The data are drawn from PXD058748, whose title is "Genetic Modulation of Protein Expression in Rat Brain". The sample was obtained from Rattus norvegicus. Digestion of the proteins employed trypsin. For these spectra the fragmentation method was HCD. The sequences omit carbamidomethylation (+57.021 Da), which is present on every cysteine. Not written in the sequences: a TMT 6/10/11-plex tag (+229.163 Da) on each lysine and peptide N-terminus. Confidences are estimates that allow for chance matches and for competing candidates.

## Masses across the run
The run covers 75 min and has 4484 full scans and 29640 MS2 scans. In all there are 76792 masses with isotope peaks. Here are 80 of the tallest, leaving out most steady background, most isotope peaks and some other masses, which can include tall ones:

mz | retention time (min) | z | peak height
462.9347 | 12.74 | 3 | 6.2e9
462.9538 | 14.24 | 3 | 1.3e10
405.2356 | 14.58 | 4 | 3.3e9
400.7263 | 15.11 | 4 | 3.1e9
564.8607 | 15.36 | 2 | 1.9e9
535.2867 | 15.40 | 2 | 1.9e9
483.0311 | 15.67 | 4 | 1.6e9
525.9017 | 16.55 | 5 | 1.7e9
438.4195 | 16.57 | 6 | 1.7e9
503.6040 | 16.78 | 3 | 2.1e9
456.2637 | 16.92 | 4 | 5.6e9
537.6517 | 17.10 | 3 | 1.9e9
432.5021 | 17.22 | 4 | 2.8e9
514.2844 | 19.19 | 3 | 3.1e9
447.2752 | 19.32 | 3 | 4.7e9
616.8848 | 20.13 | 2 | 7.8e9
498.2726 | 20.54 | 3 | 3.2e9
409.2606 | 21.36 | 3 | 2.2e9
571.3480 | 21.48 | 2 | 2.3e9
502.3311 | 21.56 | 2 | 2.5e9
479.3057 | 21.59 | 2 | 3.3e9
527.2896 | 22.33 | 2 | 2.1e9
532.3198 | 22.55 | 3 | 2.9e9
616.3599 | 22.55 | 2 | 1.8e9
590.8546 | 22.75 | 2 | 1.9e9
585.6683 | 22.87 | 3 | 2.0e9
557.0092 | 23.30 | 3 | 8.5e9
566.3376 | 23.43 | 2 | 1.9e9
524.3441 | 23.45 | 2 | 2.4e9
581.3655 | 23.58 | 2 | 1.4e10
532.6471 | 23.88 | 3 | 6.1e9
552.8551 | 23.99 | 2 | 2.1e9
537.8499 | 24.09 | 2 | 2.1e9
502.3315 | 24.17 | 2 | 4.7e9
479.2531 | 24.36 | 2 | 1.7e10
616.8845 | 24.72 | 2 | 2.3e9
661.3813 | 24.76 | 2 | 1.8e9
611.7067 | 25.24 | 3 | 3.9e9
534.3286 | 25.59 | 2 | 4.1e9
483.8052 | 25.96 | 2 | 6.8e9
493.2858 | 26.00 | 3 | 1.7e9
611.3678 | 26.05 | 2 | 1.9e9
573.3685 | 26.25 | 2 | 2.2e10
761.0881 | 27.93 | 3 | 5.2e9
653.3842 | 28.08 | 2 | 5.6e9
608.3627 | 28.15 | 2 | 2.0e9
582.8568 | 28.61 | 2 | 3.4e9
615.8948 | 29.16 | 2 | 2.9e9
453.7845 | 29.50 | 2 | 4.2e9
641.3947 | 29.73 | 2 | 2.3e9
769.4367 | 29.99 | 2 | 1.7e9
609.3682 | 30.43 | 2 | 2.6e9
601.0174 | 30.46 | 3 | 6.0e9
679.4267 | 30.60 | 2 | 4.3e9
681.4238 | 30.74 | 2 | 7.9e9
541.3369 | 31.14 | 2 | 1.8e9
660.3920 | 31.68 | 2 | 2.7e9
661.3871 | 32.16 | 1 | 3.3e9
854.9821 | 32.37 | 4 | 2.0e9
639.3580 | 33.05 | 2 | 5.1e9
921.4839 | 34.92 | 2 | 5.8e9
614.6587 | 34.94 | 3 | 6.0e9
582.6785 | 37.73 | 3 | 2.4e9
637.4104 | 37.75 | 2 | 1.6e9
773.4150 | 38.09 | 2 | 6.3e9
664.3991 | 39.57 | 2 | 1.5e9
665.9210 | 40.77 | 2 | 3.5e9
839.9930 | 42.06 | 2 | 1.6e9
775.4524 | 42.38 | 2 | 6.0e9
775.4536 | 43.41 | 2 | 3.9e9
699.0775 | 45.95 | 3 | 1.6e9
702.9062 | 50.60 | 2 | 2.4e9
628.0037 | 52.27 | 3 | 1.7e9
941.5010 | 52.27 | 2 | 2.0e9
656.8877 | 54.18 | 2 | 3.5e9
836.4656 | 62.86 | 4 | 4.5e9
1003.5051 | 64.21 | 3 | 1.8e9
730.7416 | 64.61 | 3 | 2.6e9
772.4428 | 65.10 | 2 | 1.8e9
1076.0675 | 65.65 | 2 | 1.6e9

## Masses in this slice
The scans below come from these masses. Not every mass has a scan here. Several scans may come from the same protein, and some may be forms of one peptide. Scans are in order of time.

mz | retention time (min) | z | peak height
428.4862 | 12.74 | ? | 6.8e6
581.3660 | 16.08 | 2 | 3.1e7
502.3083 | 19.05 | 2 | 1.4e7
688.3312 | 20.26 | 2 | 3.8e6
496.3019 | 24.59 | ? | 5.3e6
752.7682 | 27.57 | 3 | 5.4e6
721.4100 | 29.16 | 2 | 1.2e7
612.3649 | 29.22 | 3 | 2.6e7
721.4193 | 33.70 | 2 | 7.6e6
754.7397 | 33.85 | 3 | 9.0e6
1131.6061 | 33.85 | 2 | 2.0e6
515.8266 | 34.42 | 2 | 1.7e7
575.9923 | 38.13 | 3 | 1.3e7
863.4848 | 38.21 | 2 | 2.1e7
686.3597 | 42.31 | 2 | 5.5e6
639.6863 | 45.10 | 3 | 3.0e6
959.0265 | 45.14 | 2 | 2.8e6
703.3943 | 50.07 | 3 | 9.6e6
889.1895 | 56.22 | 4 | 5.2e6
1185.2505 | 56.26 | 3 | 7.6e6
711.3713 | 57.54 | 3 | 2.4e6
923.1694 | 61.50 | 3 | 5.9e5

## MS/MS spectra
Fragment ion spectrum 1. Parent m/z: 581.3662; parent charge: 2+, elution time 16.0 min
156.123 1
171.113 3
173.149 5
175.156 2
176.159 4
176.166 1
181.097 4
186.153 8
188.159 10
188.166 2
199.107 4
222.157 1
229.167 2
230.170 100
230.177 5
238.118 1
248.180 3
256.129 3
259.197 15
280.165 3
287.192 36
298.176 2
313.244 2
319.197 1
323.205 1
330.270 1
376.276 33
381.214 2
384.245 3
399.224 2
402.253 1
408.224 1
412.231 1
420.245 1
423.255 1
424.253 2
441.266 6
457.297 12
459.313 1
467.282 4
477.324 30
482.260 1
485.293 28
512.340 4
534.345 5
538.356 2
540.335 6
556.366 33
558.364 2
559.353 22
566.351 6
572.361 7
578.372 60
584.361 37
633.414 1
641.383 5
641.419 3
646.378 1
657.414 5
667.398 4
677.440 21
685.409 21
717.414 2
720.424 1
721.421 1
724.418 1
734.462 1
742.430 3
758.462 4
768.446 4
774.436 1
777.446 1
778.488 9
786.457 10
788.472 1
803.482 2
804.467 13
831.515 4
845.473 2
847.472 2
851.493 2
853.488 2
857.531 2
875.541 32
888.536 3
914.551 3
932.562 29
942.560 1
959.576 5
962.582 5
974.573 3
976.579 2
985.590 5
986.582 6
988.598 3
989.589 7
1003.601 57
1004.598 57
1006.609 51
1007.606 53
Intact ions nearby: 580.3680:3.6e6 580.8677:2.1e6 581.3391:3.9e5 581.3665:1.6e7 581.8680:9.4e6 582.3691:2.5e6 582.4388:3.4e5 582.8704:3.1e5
Top hit: GPTVTTK [0.99]
From: Phospholipid-transporting ATPase (Atp9a, A0A8I6GI47)
Fragment annotation: intact tag (230.170); y(3) (578.372); b(4) (584.361); b(1) (287.192); a(4) (556.366); y(1) (376.276); y(6) (875.541); y(2) (477.324); b(3) (485.293); b(5) (685.409); y(4) (677.440); a(1) (259.197); a(3) (457.297); b(6) (786.457); y(5) (778.488); precursor-H2O 2+ (572.361); b(4)-H2O (566.351); a(5) (657.414); b(3)-H2O (467.282); a(6) (758.462); b(6)-H2O (768.446); b(5)-H2O (667.398); int PTV-H2O (280.165); b(2) (384.245); y(6)-H2O (857.531); int PTVT (399.224); int PTV (298.176); y(2)-H2O (459.313)

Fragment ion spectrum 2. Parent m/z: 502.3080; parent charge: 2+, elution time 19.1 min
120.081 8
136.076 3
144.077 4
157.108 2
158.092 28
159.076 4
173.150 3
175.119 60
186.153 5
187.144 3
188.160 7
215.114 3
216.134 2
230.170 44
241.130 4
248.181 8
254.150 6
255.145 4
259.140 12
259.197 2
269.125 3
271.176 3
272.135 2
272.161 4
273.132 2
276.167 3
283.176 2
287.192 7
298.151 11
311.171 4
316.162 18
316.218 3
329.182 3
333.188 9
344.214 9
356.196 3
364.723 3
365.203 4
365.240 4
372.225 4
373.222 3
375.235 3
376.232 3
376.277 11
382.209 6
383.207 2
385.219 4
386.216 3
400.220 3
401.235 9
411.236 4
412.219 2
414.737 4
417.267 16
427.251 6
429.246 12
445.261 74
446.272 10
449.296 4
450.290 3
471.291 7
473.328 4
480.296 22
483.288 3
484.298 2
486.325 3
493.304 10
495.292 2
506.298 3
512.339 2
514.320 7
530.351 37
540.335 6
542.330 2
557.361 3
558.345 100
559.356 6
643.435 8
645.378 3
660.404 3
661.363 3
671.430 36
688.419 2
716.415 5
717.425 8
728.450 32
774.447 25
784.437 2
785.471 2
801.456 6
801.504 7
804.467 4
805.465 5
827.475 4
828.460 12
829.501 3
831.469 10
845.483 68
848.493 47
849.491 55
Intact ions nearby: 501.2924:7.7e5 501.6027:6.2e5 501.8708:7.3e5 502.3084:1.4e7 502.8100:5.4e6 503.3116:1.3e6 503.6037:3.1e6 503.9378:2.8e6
Top hit: GGTILGTR [0.99]
From: Solute carrier family 4 member 1 adaptor protein (Slc4a1ap, A0A8I6A1K0)
Fragment annotation: b(4) (558.345); b(3) (445.261); y(1) (175.119); intact tag (230.170); a(4) (530.351); b(5) (671.430); b(6) (728.450); y(1)-NH3 (158.092); y(3)-NH3 (316.162); a(3) (417.267); y(2)-NH3 (259.140); y(4)-NH3 (429.246); precursor-H2O 2+ (493.304); y(4) (446.272); y(3) (333.188); b(2) (344.214); a(5) (643.435); y(7) (717.425); a(7) (801.504); b(1) (287.192); y(5) (559.356); b(3)-H2O (427.251); b(4)-H2O (540.335); int GTI-H2O (254.150); int GT (159.076); int GTI (272.161); y(2) (276.167); b(7) (829.501); a(2) (316.218); y(5)-H2O 2+ (271.176); y(6) (660.404); y(5)-NH3 (542.330); y(1)-H2O (157.108); a(1) (259.197)

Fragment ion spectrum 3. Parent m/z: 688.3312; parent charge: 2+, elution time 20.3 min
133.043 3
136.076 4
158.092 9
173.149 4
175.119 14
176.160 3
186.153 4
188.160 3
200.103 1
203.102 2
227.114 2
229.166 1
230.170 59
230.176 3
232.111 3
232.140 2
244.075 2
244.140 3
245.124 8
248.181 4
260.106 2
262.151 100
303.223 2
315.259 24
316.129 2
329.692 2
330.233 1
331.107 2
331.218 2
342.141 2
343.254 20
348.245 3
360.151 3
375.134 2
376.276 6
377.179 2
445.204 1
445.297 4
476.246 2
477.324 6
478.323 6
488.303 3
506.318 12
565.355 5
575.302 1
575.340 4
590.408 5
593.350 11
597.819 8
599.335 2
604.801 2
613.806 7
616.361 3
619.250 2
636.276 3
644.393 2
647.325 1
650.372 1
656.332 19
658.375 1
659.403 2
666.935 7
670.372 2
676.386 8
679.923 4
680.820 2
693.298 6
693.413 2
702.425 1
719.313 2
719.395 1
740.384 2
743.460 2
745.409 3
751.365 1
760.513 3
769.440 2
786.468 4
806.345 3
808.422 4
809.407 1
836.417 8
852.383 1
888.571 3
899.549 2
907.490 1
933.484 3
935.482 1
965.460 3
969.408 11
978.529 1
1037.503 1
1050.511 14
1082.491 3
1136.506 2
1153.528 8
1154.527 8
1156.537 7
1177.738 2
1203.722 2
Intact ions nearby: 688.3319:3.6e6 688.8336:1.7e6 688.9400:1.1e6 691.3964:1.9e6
Top hit: IYSM(ox)CVDSR [0.99]
From: VPS35 endosomal protein-sorting factor-like (Vps35l, Q5XI83)
Fragment annotation: y(2) (262.151); intact tag (230.170); a(1) (315.259); b(1) (343.254); precursor-CH4SO 2+ (656.332); b(7)-CH4SO (1050.511); y(1) (175.119); b(2) (506.318); b(3) (593.350); y(8)-CH4SO (969.408); y(1)-NH3 (158.092); y(2)-NH3 (245.124); b(5)-CH4SO (836.417); b(4)-CH4SO (676.386); a(2) (478.323); a(3) (565.355); imm(Y) (136.076); b(3)-H2O (575.340); y(5) (636.276); y(7)-CH4SO (806.345); imm(C(cam)) (133.043); int CV-CO (232.111); y(2)-H2O (244.140); y(3)-NH3 (360.151); b(2)-H2O (488.303); y(4) (476.246); int CVD (375.134); int CV (260.106); y(5)-NH3 (619.250); y(6)-CH4SO (719.313); y(3) (377.179); b(4) (740.384); b(6)-CH4SO (935.482)

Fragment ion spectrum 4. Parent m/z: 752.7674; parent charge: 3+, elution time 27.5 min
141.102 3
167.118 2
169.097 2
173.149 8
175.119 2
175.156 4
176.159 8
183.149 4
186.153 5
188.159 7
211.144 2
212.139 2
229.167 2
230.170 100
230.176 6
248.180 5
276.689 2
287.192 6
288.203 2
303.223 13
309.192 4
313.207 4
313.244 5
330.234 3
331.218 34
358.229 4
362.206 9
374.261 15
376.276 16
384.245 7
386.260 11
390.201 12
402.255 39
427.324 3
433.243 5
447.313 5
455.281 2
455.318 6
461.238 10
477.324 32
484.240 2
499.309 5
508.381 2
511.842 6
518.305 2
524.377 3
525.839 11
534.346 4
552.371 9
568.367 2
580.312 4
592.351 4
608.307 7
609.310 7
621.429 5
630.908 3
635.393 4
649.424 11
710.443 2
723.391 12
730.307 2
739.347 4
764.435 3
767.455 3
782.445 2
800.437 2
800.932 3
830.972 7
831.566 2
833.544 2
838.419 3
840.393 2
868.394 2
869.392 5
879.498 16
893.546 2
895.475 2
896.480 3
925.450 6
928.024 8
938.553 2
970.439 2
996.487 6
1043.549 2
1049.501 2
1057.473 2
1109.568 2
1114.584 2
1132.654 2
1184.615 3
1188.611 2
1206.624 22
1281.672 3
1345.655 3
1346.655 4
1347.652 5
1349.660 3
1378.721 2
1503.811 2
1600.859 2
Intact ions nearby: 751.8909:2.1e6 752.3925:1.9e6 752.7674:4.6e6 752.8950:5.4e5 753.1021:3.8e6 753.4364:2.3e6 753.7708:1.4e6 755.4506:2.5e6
Top hit: TAPPPKPLASDMDTK [0.99]
From: RIMS binding protein 2 (Rimbp2, D4A2L1)
Fragment annotation: intact tag (230.170); b(2) (402.255); b(1) (331.218); y(2) (477.324); y(9) (1206.624); y(1) (376.276); y(12) 2+ (879.498); a(2) (374.261); a(1) (303.223); y(4) (723.391); int PPPK (649.424); b(6) 2+ (525.839); int PPK (552.371); y(13) 2+ (928.024); y(11) 2+ (830.972); b(2)-H2O (384.245); int PK (455.318); y(6) (925.450); y(7) (996.487); b(3) (499.309); y(3) (592.351); int PL-CO (183.149); b(8) 2+ (630.908); y(5) (838.419); b(11) 2+ (767.455); int PK-CO (427.324); int AP-CO (141.102); y(8) (1109.568); int PL (211.144); y(9)-H2O (1188.611); int AP (169.097); y(10) 2+ (782.445); int PLASD (484.240); int PPKPLA (833.544)

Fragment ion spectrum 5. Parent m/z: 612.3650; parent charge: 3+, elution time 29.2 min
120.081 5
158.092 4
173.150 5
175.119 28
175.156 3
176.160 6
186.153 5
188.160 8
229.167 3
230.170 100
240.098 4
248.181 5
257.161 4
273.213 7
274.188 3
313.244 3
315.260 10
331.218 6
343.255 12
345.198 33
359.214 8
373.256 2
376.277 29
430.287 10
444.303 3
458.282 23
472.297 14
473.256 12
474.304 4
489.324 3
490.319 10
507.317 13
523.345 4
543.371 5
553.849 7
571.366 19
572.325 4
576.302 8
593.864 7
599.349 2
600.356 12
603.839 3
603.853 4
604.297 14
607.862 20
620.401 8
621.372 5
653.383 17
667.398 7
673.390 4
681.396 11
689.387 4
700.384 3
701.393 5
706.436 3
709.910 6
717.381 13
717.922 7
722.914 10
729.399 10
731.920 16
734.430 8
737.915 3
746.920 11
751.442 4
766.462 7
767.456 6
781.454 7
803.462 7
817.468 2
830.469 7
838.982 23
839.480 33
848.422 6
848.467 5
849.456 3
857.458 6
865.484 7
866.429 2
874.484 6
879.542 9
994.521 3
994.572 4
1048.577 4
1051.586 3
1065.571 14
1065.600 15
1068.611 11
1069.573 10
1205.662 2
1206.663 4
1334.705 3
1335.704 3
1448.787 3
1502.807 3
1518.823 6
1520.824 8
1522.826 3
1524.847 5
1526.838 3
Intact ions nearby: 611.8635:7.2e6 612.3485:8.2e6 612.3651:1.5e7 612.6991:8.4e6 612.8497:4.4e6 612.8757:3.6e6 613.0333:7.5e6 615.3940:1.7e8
Top hit: IEQEQKFTVVR [0.99]
From: Plasma membrane calcium-transporting ATPase 2 (Atp2b2, P11506)
Fragment annotation: intact tag (230.170); y(1) (175.119); b(6) 2+ (607.862); b(8) 2+ (731.920); b(2) (472.297); b(1) (343.255); b(3) (600.356); y(10) 2+ (746.920); b(7) 2+ (681.396); b(4) (729.399); a(1) (315.260); b(8)-H2O 2+ (722.914); y(7) 2+ (553.849); b(9) 2+ (781.454); b(5) (857.458); imm(F) (120.081); y(5) (621.372); y(2)-NH3 (257.161); y(4) (474.304); y(9)-H2O 2+ (673.390); y(1)-NH3 (158.092); y(10)-H2O 2+ (737.915); y(2) (274.188); a(2) (444.303); y(3) (373.256); b(6)-NH3 2+ (599.349)

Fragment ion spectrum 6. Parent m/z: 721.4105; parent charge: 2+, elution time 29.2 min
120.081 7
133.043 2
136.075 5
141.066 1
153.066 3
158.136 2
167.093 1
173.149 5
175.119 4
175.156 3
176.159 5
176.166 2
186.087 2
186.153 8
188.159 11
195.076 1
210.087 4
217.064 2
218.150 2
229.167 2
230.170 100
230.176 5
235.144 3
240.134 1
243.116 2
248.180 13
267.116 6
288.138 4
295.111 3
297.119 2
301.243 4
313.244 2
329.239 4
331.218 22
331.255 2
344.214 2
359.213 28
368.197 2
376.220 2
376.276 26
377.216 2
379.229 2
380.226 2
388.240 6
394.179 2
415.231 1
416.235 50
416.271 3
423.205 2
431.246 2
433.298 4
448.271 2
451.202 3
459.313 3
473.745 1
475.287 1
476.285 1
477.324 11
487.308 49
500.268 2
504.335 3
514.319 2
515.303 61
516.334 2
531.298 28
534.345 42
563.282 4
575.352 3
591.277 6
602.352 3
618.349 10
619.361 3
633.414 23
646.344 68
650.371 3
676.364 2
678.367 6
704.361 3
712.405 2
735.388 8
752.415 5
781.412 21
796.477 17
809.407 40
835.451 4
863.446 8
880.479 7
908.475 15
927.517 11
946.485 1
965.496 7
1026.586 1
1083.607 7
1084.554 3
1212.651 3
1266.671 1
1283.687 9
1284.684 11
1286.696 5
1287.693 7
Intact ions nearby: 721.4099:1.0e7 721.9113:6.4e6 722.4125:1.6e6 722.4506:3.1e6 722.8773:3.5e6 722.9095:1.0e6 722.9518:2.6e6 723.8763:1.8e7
Top hit: EGVMYVGTK [0.99]
From: Gamma-synuclein (Sncg, A0ABK0M4K4)
Fragment annotation: intact tag (230.170); b(4) (646.344); b(3) (515.303); b(2) (416.235); a(3) (487.308); y(3) (534.345); b(5) (809.407); b(1) (359.213); y(1) (376.276); y(4) (633.414); a(1) (331.218); a(5) (781.412); y(5) (796.477); b(6) (908.475); y(2) (477.324); y(6) (927.517); a(4) (618.349); b(7) (965.496); y(8) (1083.607); a(6) (880.479); int MY-CO (267.116); a(2) (388.240); imm(Y) (136.075); int GVM (288.138); int GVMY (451.202); y(2)-H2O (459.313); int MY (295.111); y(3)-H2O (516.334); precursor-H2O 2+ (712.405); int VMY (394.179); y(7) (1026.586)

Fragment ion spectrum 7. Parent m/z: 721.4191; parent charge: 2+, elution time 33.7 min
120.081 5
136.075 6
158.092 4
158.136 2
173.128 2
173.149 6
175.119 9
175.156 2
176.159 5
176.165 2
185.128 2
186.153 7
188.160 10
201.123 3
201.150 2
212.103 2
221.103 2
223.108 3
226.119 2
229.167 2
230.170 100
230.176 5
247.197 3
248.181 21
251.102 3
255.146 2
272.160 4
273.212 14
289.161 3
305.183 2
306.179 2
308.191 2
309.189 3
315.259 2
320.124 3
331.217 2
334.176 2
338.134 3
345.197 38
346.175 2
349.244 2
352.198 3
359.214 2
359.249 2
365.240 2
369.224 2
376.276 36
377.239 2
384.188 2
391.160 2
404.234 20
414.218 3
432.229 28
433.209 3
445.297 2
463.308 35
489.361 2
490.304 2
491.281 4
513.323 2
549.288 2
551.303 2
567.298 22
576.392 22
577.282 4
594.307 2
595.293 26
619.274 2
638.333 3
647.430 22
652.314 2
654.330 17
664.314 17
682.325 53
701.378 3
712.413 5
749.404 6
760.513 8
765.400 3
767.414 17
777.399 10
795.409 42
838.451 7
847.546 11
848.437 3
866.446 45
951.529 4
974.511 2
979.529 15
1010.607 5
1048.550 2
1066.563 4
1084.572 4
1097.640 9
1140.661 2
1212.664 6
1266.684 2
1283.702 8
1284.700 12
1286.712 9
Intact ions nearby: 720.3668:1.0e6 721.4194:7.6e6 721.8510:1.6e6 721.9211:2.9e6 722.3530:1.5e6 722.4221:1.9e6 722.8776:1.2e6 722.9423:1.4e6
Top hit: DSYSLALSK [0.99]
From: Potassium channel subfamily T member 1 (Kcnt1, Q9Z258)
Fragment annotation: intact tag (230.170); b(4) (682.325); b(6) (866.446); b(5) (795.409); b(1) (345.197); y(1) (376.276); y(2) (463.308); b(2) (432.229); b(3) (595.293); y(3) (576.392); a(3) (567.298); y(4) (647.430); a(2) (404.234); a(5) (767.414); a(4) (654.330); b(4)-H2O (664.314); b(7) (979.529); y(6) (847.546); b(5)-H2O (777.399); y(8) (1097.640); y(5) (760.513); a(6) (838.451); imm(Y) (136.075); y(7) (1010.607); precursor-H2O 2+ (712.413); b(3)-H2O (577.282); a(7) (951.529); b(8) (1066.563); int SLA (272.160); b(6)-H2O (848.437); int SL (201.123); int SY (251.102); int SY-CO (223.108); int SYS-H2O (320.124); b(2)-H2O (414.218); int SYS (338.134); int SL-CO (173.128); y(1)-NH3 (359.249); b(8)-H2O (1048.550); y(2)-H2O (445.297); int LA (185.128)

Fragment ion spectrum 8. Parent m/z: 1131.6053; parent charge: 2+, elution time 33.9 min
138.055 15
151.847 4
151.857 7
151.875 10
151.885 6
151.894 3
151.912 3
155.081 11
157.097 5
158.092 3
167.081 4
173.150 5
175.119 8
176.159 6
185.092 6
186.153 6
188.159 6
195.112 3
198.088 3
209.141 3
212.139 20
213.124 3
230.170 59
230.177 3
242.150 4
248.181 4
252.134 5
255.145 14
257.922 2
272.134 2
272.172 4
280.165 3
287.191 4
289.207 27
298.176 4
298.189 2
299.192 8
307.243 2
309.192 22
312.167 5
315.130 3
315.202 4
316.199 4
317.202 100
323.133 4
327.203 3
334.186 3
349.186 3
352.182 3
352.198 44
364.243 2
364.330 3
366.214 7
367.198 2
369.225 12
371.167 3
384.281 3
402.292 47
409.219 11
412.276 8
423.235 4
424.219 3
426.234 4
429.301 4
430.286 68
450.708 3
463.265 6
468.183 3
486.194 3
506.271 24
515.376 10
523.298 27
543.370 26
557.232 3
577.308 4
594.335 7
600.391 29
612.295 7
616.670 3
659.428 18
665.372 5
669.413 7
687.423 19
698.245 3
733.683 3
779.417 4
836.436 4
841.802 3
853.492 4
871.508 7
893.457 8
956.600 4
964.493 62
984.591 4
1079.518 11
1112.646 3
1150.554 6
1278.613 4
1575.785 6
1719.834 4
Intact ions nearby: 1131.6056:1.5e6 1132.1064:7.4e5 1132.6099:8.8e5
Top hit: SIIGSPSLQADAGGGGAAPGPPR [0.99]
From: Isoform 5 of Ras/Rap GTPase-activating protein SynGAP (Syngap1, Q9QUH6-5) (or a close relative)
Fragment annotation: b(1) (317.202); b(2) (430.286); y(12) (964.493); intact tag (230.170); a(2) (402.292); y(3)-NH3 (352.198); b(4) (600.391); a(1) (289.207); y(5) (523.298); b(3) (543.370); y(5)-NH3 (506.271); b(5) (687.423); a(5) (659.428); y(2)-NH3 (255.145); y(3) (369.225); y(4)-NH3 (409.219); y(13) (1079.518); int PG (155.081); a(3) (515.376); b(2)-H2O (412.276); y(1) (175.119); y(11) (893.457); b(7) (871.508); y(6) (594.335); b(5)-H2O (669.413); int PSLQAD (612.295); y(14) (1150.554); y(18) (1575.785); int SP (185.092); y(7) (665.372); int SP-CO (157.097); int PGP (252.134); y(6)-NH3 (577.308); y(10) (836.436); y(15) (1278.613); int SP-H2O (167.081); int LQ (242.150); y(2) (272.172); int PSLQ (426.234); int PSL (298.176); y(9) (779.417); b(8) (984.591); b(7)-H2O (853.492); a(8) (956.600); y(20) (1719.834); int PGPP (349.186); int PSL-H2O (280.165); b(9) (1112.646); int PP (195.112); int QAD (315.130); y(1)-NH3 (158.092)

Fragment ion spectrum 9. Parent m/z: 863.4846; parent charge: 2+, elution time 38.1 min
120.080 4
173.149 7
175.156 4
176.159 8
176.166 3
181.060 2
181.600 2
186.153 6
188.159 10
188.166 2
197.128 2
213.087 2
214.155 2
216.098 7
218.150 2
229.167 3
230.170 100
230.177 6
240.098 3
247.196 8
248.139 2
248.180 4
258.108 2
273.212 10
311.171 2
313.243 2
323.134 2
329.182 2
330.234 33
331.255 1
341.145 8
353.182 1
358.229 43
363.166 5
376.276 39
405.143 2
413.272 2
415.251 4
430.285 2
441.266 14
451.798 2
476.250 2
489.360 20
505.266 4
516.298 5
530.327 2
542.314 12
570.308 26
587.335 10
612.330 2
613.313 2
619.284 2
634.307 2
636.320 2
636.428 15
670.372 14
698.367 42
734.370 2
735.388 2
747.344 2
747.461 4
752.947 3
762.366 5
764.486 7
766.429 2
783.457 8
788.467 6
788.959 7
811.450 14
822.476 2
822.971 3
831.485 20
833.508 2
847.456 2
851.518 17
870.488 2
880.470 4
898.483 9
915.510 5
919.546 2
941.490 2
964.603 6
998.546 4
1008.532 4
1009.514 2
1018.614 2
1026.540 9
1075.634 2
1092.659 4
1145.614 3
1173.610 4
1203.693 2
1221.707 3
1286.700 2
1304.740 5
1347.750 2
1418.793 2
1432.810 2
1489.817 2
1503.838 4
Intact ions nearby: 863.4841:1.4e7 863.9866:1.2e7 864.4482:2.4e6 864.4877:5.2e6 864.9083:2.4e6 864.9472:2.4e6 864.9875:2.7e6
Top hit: QM(ox)EQISQFLK [0.99]
From: Transgelin-3 (Tagln3, P37805)
Fragment annotation: intact tag (230.170); b(1) (358.229); b(4)-CH4SO (698.367); y(1) (376.276); a(1) (330.234); b(3)-CH4SO (570.308); y(2) (489.360); precursor-CH4SO 2+ (831.485); y(5) (851.518); y(3) (636.428); b(5)-CH4SO (811.450); b(2)-CH4SO (441.266); b(7)-CH4SO (1026.540); b(6)-CH4SO (898.483); y(4) (764.486); y(6) (964.603); b(4) (762.366); y(9)-CH4SO (1304.740); int SQF (363.166); y(7) (1092.659); b(8)-CH4SO (1173.610); y(4)-NH3 (747.461); imm(F) (120.080); b(2) (505.266); y(8) (1221.707); int QIS-H2O (311.171); b(3) (634.307); int ISQF (476.250); y(7)-NH3 (1075.634); b(9)-CH4SO (1286.700); int QIS (329.182); y(8)-H2O (1203.693); y(5)-H2O (833.508); a(4) (734.370); int M(ox)EQ (405.143)

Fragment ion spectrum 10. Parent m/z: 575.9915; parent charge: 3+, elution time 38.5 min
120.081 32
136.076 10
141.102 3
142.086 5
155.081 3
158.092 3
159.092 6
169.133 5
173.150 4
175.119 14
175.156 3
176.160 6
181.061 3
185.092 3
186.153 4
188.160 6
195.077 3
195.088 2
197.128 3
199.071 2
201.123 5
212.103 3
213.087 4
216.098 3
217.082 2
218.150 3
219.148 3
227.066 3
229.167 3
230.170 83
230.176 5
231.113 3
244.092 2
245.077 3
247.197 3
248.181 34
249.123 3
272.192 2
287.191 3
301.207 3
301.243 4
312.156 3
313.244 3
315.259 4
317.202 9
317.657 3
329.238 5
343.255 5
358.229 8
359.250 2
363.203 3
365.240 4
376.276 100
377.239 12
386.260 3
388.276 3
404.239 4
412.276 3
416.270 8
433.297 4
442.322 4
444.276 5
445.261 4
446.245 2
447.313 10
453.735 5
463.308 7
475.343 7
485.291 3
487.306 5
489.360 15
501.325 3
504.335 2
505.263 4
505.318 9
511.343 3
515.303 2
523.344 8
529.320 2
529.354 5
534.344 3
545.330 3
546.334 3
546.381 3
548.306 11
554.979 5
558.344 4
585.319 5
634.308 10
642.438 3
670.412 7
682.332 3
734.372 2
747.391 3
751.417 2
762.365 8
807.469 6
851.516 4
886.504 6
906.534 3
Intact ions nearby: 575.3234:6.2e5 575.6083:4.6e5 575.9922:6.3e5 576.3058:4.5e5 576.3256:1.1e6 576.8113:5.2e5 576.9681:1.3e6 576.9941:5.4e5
Same neutral mass as scan 9, in a different charge state and at about the same time. Shared peaks include that scan's b(1), b(2), b(3), b(4), y(1), y(2) and y(5).
Top hit: QM(ox)EQISQFLK [0.99]
From: Transgelin-3 (Tagln3, P37805)
Fragment annotation: y(1) (376.276); intact tag (230.170); imm(F) (120.081); y(2) (489.360); b(3) (634.308); b(1) (358.229); b(4) (762.365); b(2) (505.263); y(5) (851.516); y(1)-NH3 (359.250); a(4) (734.372)

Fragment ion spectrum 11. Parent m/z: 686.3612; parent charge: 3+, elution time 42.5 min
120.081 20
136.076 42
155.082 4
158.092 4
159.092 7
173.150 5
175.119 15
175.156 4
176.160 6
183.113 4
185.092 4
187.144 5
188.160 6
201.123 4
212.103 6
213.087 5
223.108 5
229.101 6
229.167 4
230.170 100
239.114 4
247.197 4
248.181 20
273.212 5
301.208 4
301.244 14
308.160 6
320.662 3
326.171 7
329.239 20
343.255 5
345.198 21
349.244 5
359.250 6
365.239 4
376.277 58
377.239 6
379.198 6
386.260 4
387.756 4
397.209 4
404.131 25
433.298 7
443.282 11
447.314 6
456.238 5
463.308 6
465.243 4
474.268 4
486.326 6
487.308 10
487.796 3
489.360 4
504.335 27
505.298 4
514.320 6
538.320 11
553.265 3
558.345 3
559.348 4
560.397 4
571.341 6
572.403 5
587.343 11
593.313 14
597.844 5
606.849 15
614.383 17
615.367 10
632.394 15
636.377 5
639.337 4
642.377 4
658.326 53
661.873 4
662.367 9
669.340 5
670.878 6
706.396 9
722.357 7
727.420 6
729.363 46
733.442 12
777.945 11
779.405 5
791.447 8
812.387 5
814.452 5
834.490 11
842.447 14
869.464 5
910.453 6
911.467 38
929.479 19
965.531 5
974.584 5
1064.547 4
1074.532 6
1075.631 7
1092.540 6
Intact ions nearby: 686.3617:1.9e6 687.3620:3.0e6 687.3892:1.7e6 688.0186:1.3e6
Top hit: DPTDALSYMTTQQK [0.99]
From: Spermatid perinuclear RNA-binding protein (Strbp, Q9JKU6)
Fragment annotation: intact tag (230.170); y(1) (376.277); b(4) (658.326); b(5) (729.363); imm(Y) (136.076); b(7)-H2O (911.467); y(2) (504.335); b(1) (345.198); b(7) (929.479); y(3)-H2O (614.383); y(3) (632.394); b(6) (842.447); y(4) (733.442); y(5) (834.490); y(2)-NH3 (487.308); y(3)-NH3 (615.367); b(8)-H2O (1074.532); y(1)-NH3 (359.250); y(2)-H2O (486.326); b(8) (1092.540); a(6) (814.452); y(6) (965.531); a(8) (1064.547); y(6)-H2O 2+ (474.268)

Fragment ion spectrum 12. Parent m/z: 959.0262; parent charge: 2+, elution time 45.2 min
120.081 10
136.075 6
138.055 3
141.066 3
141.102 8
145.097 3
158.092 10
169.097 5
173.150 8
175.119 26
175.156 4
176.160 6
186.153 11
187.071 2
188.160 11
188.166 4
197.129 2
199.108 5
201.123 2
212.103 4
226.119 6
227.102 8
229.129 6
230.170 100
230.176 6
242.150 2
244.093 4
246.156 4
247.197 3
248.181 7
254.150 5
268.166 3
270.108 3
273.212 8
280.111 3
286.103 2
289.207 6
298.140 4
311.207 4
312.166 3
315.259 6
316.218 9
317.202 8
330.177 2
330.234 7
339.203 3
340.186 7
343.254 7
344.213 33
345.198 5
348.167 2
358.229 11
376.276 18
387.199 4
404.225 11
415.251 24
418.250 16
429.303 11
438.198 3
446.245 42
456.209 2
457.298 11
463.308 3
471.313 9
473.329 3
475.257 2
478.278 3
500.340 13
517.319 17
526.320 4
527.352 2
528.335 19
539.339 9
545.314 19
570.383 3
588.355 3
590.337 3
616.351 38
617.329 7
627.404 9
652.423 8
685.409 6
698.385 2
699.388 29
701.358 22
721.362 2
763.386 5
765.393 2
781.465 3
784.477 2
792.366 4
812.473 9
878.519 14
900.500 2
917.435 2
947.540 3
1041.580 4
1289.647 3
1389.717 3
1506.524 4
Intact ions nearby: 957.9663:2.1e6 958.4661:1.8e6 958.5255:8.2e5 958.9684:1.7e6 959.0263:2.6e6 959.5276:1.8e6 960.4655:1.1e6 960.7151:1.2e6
Top hit: SEVAM(ox)LYPELYK [0.99]
From: Phospholipid-transporting ATPase (Atp9a, A0A8I6GI47)
Fragment annotation: intact tag (230.170); b(2) (446.245); b(4) (616.351); b(5)-CH4SO (699.388); b(3) (545.314); y(1) (376.276); a(3) (517.319); a(2) (418.250); y(5) (878.519); y(2) (539.339); b(6)-CH4SO (812.473); b(1) (317.202); y(3) (652.423); int PEL (340.186); a(1) (289.207); imm(Y) (136.075); b(5) (763.386); y(6) (1041.580); a(4) (588.355); y(4) (781.465)

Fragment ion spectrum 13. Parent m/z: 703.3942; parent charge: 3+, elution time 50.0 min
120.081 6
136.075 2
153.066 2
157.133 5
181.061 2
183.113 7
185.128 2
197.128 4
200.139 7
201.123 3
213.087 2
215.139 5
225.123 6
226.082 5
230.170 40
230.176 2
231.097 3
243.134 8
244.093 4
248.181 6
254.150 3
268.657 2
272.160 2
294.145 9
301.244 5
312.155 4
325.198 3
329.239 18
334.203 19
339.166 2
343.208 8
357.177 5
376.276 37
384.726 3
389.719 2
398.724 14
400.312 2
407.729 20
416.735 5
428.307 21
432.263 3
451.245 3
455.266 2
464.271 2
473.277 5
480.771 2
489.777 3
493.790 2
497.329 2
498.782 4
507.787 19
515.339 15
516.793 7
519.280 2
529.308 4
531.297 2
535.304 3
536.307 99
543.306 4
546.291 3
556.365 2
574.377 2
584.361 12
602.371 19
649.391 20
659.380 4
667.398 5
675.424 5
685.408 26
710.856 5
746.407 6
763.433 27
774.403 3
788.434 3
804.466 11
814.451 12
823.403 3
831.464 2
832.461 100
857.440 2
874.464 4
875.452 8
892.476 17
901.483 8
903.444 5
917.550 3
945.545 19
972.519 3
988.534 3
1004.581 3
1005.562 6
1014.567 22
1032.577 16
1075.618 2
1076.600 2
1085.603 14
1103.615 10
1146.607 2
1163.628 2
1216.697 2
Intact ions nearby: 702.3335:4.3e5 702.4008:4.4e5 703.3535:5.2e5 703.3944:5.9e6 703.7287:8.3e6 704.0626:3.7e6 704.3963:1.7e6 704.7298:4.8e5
Top hit: VVSSTELSALENICK [0.99]
From: a variant or close relative of Threonine--tRNA ligase 1, cytoplasmic (Tars1, Q5XHY5)
Fragment annotation: b(6) (832.461); y(2) (536.307); intact tag (230.170); y(1) (376.276); y(4) (763.433); b(5)-H2O (685.408); b(8)-H2O (1014.567); b(2) (428.307); y(3) (649.391); b(7) (945.545); b(4) (602.371); b(1) (329.239); y(5) (892.476); b(8) (1032.577); b(3) (515.339); b(9)-H2O (1085.603); b(6)-H2O (814.451); b(4)-H2O (584.361); a(6) (804.466); b(9) (1103.615); int EL (243.134); y(5)-NH3 (875.452); int LS-H2O (183.113); int EL-H2O (225.123); y(6) (1005.562); y(4)-NH3 (746.407); a(1) (301.244); int EL-CO (215.139); int AL-CO (157.133); int EN-H2O (226.082); int LEN (357.177); int EN (244.093); y(5)-H2O (874.464); y(6)-NH3 (988.534); y(3) 2+ (325.198); int LSA-H2O (254.150); a(7) (917.550); int LS (201.123); a(8) (1004.581); int TE (231.097); y(7) (1076.600); int TE-H2O (213.087); int LSA (272.160); y(2) 2+ (268.657); a(4) (574.377); b(3)-H2O (497.329); y(8) (1163.628); a(2) (400.312); int AL (185.128); int LEN-H2O (339.166); a(9) (1075.618); b(10) (1216.697); y(2)-NH3 (519.280); y(8)-NH3 (1146.607)

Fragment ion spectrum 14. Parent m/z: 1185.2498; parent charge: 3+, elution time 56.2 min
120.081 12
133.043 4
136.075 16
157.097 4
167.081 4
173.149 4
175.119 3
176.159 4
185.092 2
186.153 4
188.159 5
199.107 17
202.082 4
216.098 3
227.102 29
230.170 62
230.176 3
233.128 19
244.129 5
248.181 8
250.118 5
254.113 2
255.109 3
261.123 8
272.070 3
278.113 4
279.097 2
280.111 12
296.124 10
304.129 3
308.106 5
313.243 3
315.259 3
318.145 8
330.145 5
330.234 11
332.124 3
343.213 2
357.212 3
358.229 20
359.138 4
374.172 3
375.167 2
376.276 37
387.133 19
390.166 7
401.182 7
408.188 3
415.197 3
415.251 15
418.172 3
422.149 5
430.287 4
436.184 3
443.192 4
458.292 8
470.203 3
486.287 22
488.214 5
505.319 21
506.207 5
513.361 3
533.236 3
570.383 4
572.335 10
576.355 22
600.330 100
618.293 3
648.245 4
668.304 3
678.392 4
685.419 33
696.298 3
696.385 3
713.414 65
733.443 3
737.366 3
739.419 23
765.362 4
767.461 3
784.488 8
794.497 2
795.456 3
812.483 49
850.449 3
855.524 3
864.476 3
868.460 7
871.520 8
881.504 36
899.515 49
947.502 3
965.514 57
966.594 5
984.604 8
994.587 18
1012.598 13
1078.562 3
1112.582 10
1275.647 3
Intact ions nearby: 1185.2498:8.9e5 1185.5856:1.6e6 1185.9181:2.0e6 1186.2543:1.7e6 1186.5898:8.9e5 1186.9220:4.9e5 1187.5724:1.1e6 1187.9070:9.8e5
Top hit: QGANIVSLPECFNSPYGTNYFPEYAEK [0.99]
From: Omega-amidase NIT2 (Nit2, Q497B0)
Fragment annotation: b(4) (600.330); b(5) (713.414); intact tag (230.170); y(6) (965.514); b(7) (899.515); b(6) (812.483); y(1) (376.276); b(7)-H2O (881.504); a(5) (685.419); int PE (227.102); y(4) (739.419); y(3) (576.355); b(3) (486.287); y(2) (505.319); b(1) (358.229); int PEC (387.133); int PY-CO (233.128); b(8)-H2O (994.587); int PE-CO (199.107); imm(Y) (136.075); b(2) (415.251); b(8) (1012.598); imm(F) (120.081); int CF-CO (280.111); a(1) (330.234); y(7) (1112.582); a(4) (572.335); int PYG (318.145); a(6) (784.488); a(3) (458.292); int PY (261.123); a(7) (871.520); a(8) (984.604); int PEY (390.166); y(5) (868.460); int NY-CO (250.118); int CFN (422.149); int CF (308.106); int PECFN (648.245); int SP-H2O (167.081); imm(C(cam)) (133.043); int NS (202.082); int NY (278.113); int SP-CO (157.097); y(10)-NH3 2+ (737.366); int YGTN (436.184); b(6)-NH3 (795.456); int FPE (374.172); y(5)-H2O (850.449); b(5)-NH3 (696.385); int TN (216.098); int PYGTNY (696.298); int PYGTN (533.236); y(8) (1275.647); y(6)-H2O (947.502); int SP (185.092)

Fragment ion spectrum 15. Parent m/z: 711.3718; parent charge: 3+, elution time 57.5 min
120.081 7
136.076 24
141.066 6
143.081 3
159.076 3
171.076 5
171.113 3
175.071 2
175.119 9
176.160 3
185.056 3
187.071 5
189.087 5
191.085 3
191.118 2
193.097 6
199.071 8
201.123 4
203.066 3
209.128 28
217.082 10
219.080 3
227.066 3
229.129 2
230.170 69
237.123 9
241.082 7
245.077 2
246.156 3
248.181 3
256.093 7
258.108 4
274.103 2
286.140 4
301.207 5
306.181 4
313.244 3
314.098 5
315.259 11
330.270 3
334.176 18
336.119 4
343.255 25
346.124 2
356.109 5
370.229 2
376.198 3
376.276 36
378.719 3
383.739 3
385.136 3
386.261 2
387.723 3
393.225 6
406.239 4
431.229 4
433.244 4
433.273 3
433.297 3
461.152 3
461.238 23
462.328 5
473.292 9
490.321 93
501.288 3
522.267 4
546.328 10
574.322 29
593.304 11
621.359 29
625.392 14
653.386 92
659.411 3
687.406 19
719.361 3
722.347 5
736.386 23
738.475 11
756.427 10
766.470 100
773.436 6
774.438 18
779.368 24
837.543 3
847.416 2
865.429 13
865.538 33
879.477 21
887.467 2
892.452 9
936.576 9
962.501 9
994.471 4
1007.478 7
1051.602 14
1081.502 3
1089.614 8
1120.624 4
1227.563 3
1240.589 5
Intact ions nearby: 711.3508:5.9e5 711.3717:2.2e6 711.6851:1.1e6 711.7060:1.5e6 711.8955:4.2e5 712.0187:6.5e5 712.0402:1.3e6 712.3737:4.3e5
Top hit: IFYLVADSEEDMNK [0.99]
From: GRB2-associated binding protein 1 (Gab1, A0ABK0M2Z7)
Fragment annotation: b(4) (766.470); b(2) (490.321); b(3) (653.386); intact tag (230.170); y(1) (376.276); b(5) (865.538); y(3) (621.359); b(1) (343.255); imm(Y) (136.076); y(4) (736.386); b(7) (1051.602); a(3) (625.392); y(5) (865.429); a(1) (315.259); a(4) (738.475); int SE (217.082); b(6) (936.576); y(2)-NH3 (473.292); int SE-H2O (199.071); int ADS-H2O (256.093); imm(F) (120.081); int SE-CO (189.087); int AD (187.071); a(2) (462.328); int VAD (286.140); b(8)-H2O (1120.624); y(6) (994.471); int ED-H2O (227.066); int VA (171.113); a(5) (837.543); int DS-H2O (185.056); y(7) (1081.502); int DSEE (461.152); int DS (203.066); y(4)-NH3 (719.361); int AD-CO (159.076); int DS-CO (175.071); int ED (245.077); y(5)-H2O (847.416); int SEE (346.124); int ADS (274.103)
Another precursor seems to contribute: ACLISMGYDLGEAEFAR [z=3] - y(1) (175.119); y(2) (246.156); y(3) (393.225); b(2) (461.238); y(4) (522.267); b(3) (574.322); y(5) (593.304); b(4) (687.406); y(6) (722.347); b(5) (774.438); y(7) (779.368); y(8) (892.452); b(7) (962.501); y(9) (1007.478); y(11) (1227.563); b(9) (1240.589)

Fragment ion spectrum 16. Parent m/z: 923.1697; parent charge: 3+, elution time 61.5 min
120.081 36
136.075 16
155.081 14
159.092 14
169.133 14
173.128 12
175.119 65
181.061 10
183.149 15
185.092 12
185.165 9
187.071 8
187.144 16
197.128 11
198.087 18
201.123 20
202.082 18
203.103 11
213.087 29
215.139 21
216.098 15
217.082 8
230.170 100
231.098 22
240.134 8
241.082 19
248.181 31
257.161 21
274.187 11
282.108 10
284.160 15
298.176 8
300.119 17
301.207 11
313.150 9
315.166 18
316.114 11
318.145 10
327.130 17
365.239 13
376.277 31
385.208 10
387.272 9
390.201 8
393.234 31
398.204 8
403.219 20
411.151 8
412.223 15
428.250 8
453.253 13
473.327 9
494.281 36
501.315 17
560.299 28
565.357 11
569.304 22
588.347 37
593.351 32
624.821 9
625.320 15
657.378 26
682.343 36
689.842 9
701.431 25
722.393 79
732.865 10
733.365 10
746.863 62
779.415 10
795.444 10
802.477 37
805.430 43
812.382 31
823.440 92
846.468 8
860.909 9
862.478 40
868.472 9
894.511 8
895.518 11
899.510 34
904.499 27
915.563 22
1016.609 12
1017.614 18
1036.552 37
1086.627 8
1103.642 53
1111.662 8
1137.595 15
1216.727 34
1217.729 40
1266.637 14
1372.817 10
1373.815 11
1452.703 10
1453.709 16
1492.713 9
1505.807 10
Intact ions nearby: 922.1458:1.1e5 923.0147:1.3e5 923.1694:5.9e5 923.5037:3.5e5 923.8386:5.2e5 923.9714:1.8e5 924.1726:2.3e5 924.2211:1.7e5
Top hit: YTVETVNTEEGVISTLTISNIVR [0.99]
From: Kirre like nephrin family adhesion molecule 3 (Kirrel3, A0A8I5ZQV3)
Fragment annotation: intact tag (230.170); b(5) (823.440); b(4) (722.393); y(1) (175.119); y(10) (1103.642); b(5)-H2O (805.430); y(11) M+1 (1217.729); b(7) (1036.552); y(7) (802.477); y(5) (588.347); b(2) (494.281); y(11) (1216.727); b(3) (593.351); b(1) (393.234); b(6)-H2O (904.499); y(6) (701.431); y(8) (915.563); y(2)-NH3 (257.161); int STLT (403.219); int TVN (315.166); y(4) (501.315); b(11) M+1 (1453.709); imm(Y) (136.075); b(8) (1137.595); b(9) (1266.637); a(1) (365.239); y(9) (1016.609); int EEG (316.114); y(13) M+1 (1373.815); y(2) (274.187); a(3) (565.357); a(5) (795.444); y(13) (1372.817); b(11) (1452.703); y(3) (387.272); int ISNI (428.250)

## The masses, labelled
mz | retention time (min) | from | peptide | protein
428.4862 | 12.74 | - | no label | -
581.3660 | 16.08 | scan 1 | GPTVTTK | Atp9a
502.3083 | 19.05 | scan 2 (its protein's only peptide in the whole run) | GGTILGTR | Slc4a1ap (rests on one peptide)
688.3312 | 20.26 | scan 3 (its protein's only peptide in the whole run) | IYSM(ox)CVDSR | Vps35l (rests on one peptide)
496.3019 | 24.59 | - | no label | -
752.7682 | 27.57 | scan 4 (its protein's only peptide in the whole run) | TAPPPKPLASDMDTK | Rimbp2 (rests on one peptide)
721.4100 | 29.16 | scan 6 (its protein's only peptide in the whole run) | EGVMYVGTK | Sncg (rests on one peptide)
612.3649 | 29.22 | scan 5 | IEQEQKFTVVR | Atp2b2
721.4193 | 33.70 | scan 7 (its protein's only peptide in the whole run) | DSYSLALSK | Kcnt1 (rests on one peptide)
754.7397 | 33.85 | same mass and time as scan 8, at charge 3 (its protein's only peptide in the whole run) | SIIGSPSLQADAGGGGAAPGPPR | Syngap1 (or a close relative) (rests on one peptide)
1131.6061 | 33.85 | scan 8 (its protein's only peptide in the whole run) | SIIGSPSLQADAGGGGAAPGPPR | Syngap1 (or a close relative) (rests on one peptide)
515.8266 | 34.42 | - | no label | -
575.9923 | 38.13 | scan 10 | QM(ox)EQISQFLK | Tagln3
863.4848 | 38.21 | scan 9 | QM(ox)EQISQFLK | Tagln3
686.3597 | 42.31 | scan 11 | DPTDALSYMTTQQK | Strbp
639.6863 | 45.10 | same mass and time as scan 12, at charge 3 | SEVAM(ox)LYPELYK | Atp9a
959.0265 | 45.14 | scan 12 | SEVAM(ox)LYPELYK | Atp9a
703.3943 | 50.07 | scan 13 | VVSSTELSALENICK | a variant or close relative of Tars1
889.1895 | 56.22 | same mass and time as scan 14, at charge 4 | QGANIVSLPECFNSPYGTNYFPEYAEK | Nit2
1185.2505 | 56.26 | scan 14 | QGANIVSLPECFNSPYGTNYFPEYAEK | Nit2
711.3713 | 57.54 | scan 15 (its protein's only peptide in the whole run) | IFYLVADSEEDMNK | Gab1 (rests on one peptide)
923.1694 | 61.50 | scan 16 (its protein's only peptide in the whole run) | YTVETVNTEEGVISTLTISNIVR | Kirrel3 (rests on one peptide)

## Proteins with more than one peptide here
- Scans 1 and 12: 2 peptides of Phospholipid-transporting ATPase (Atp9a, A0A8I6GI47). These scans cover residues 499-505 and 958-969 of its 1105 residues.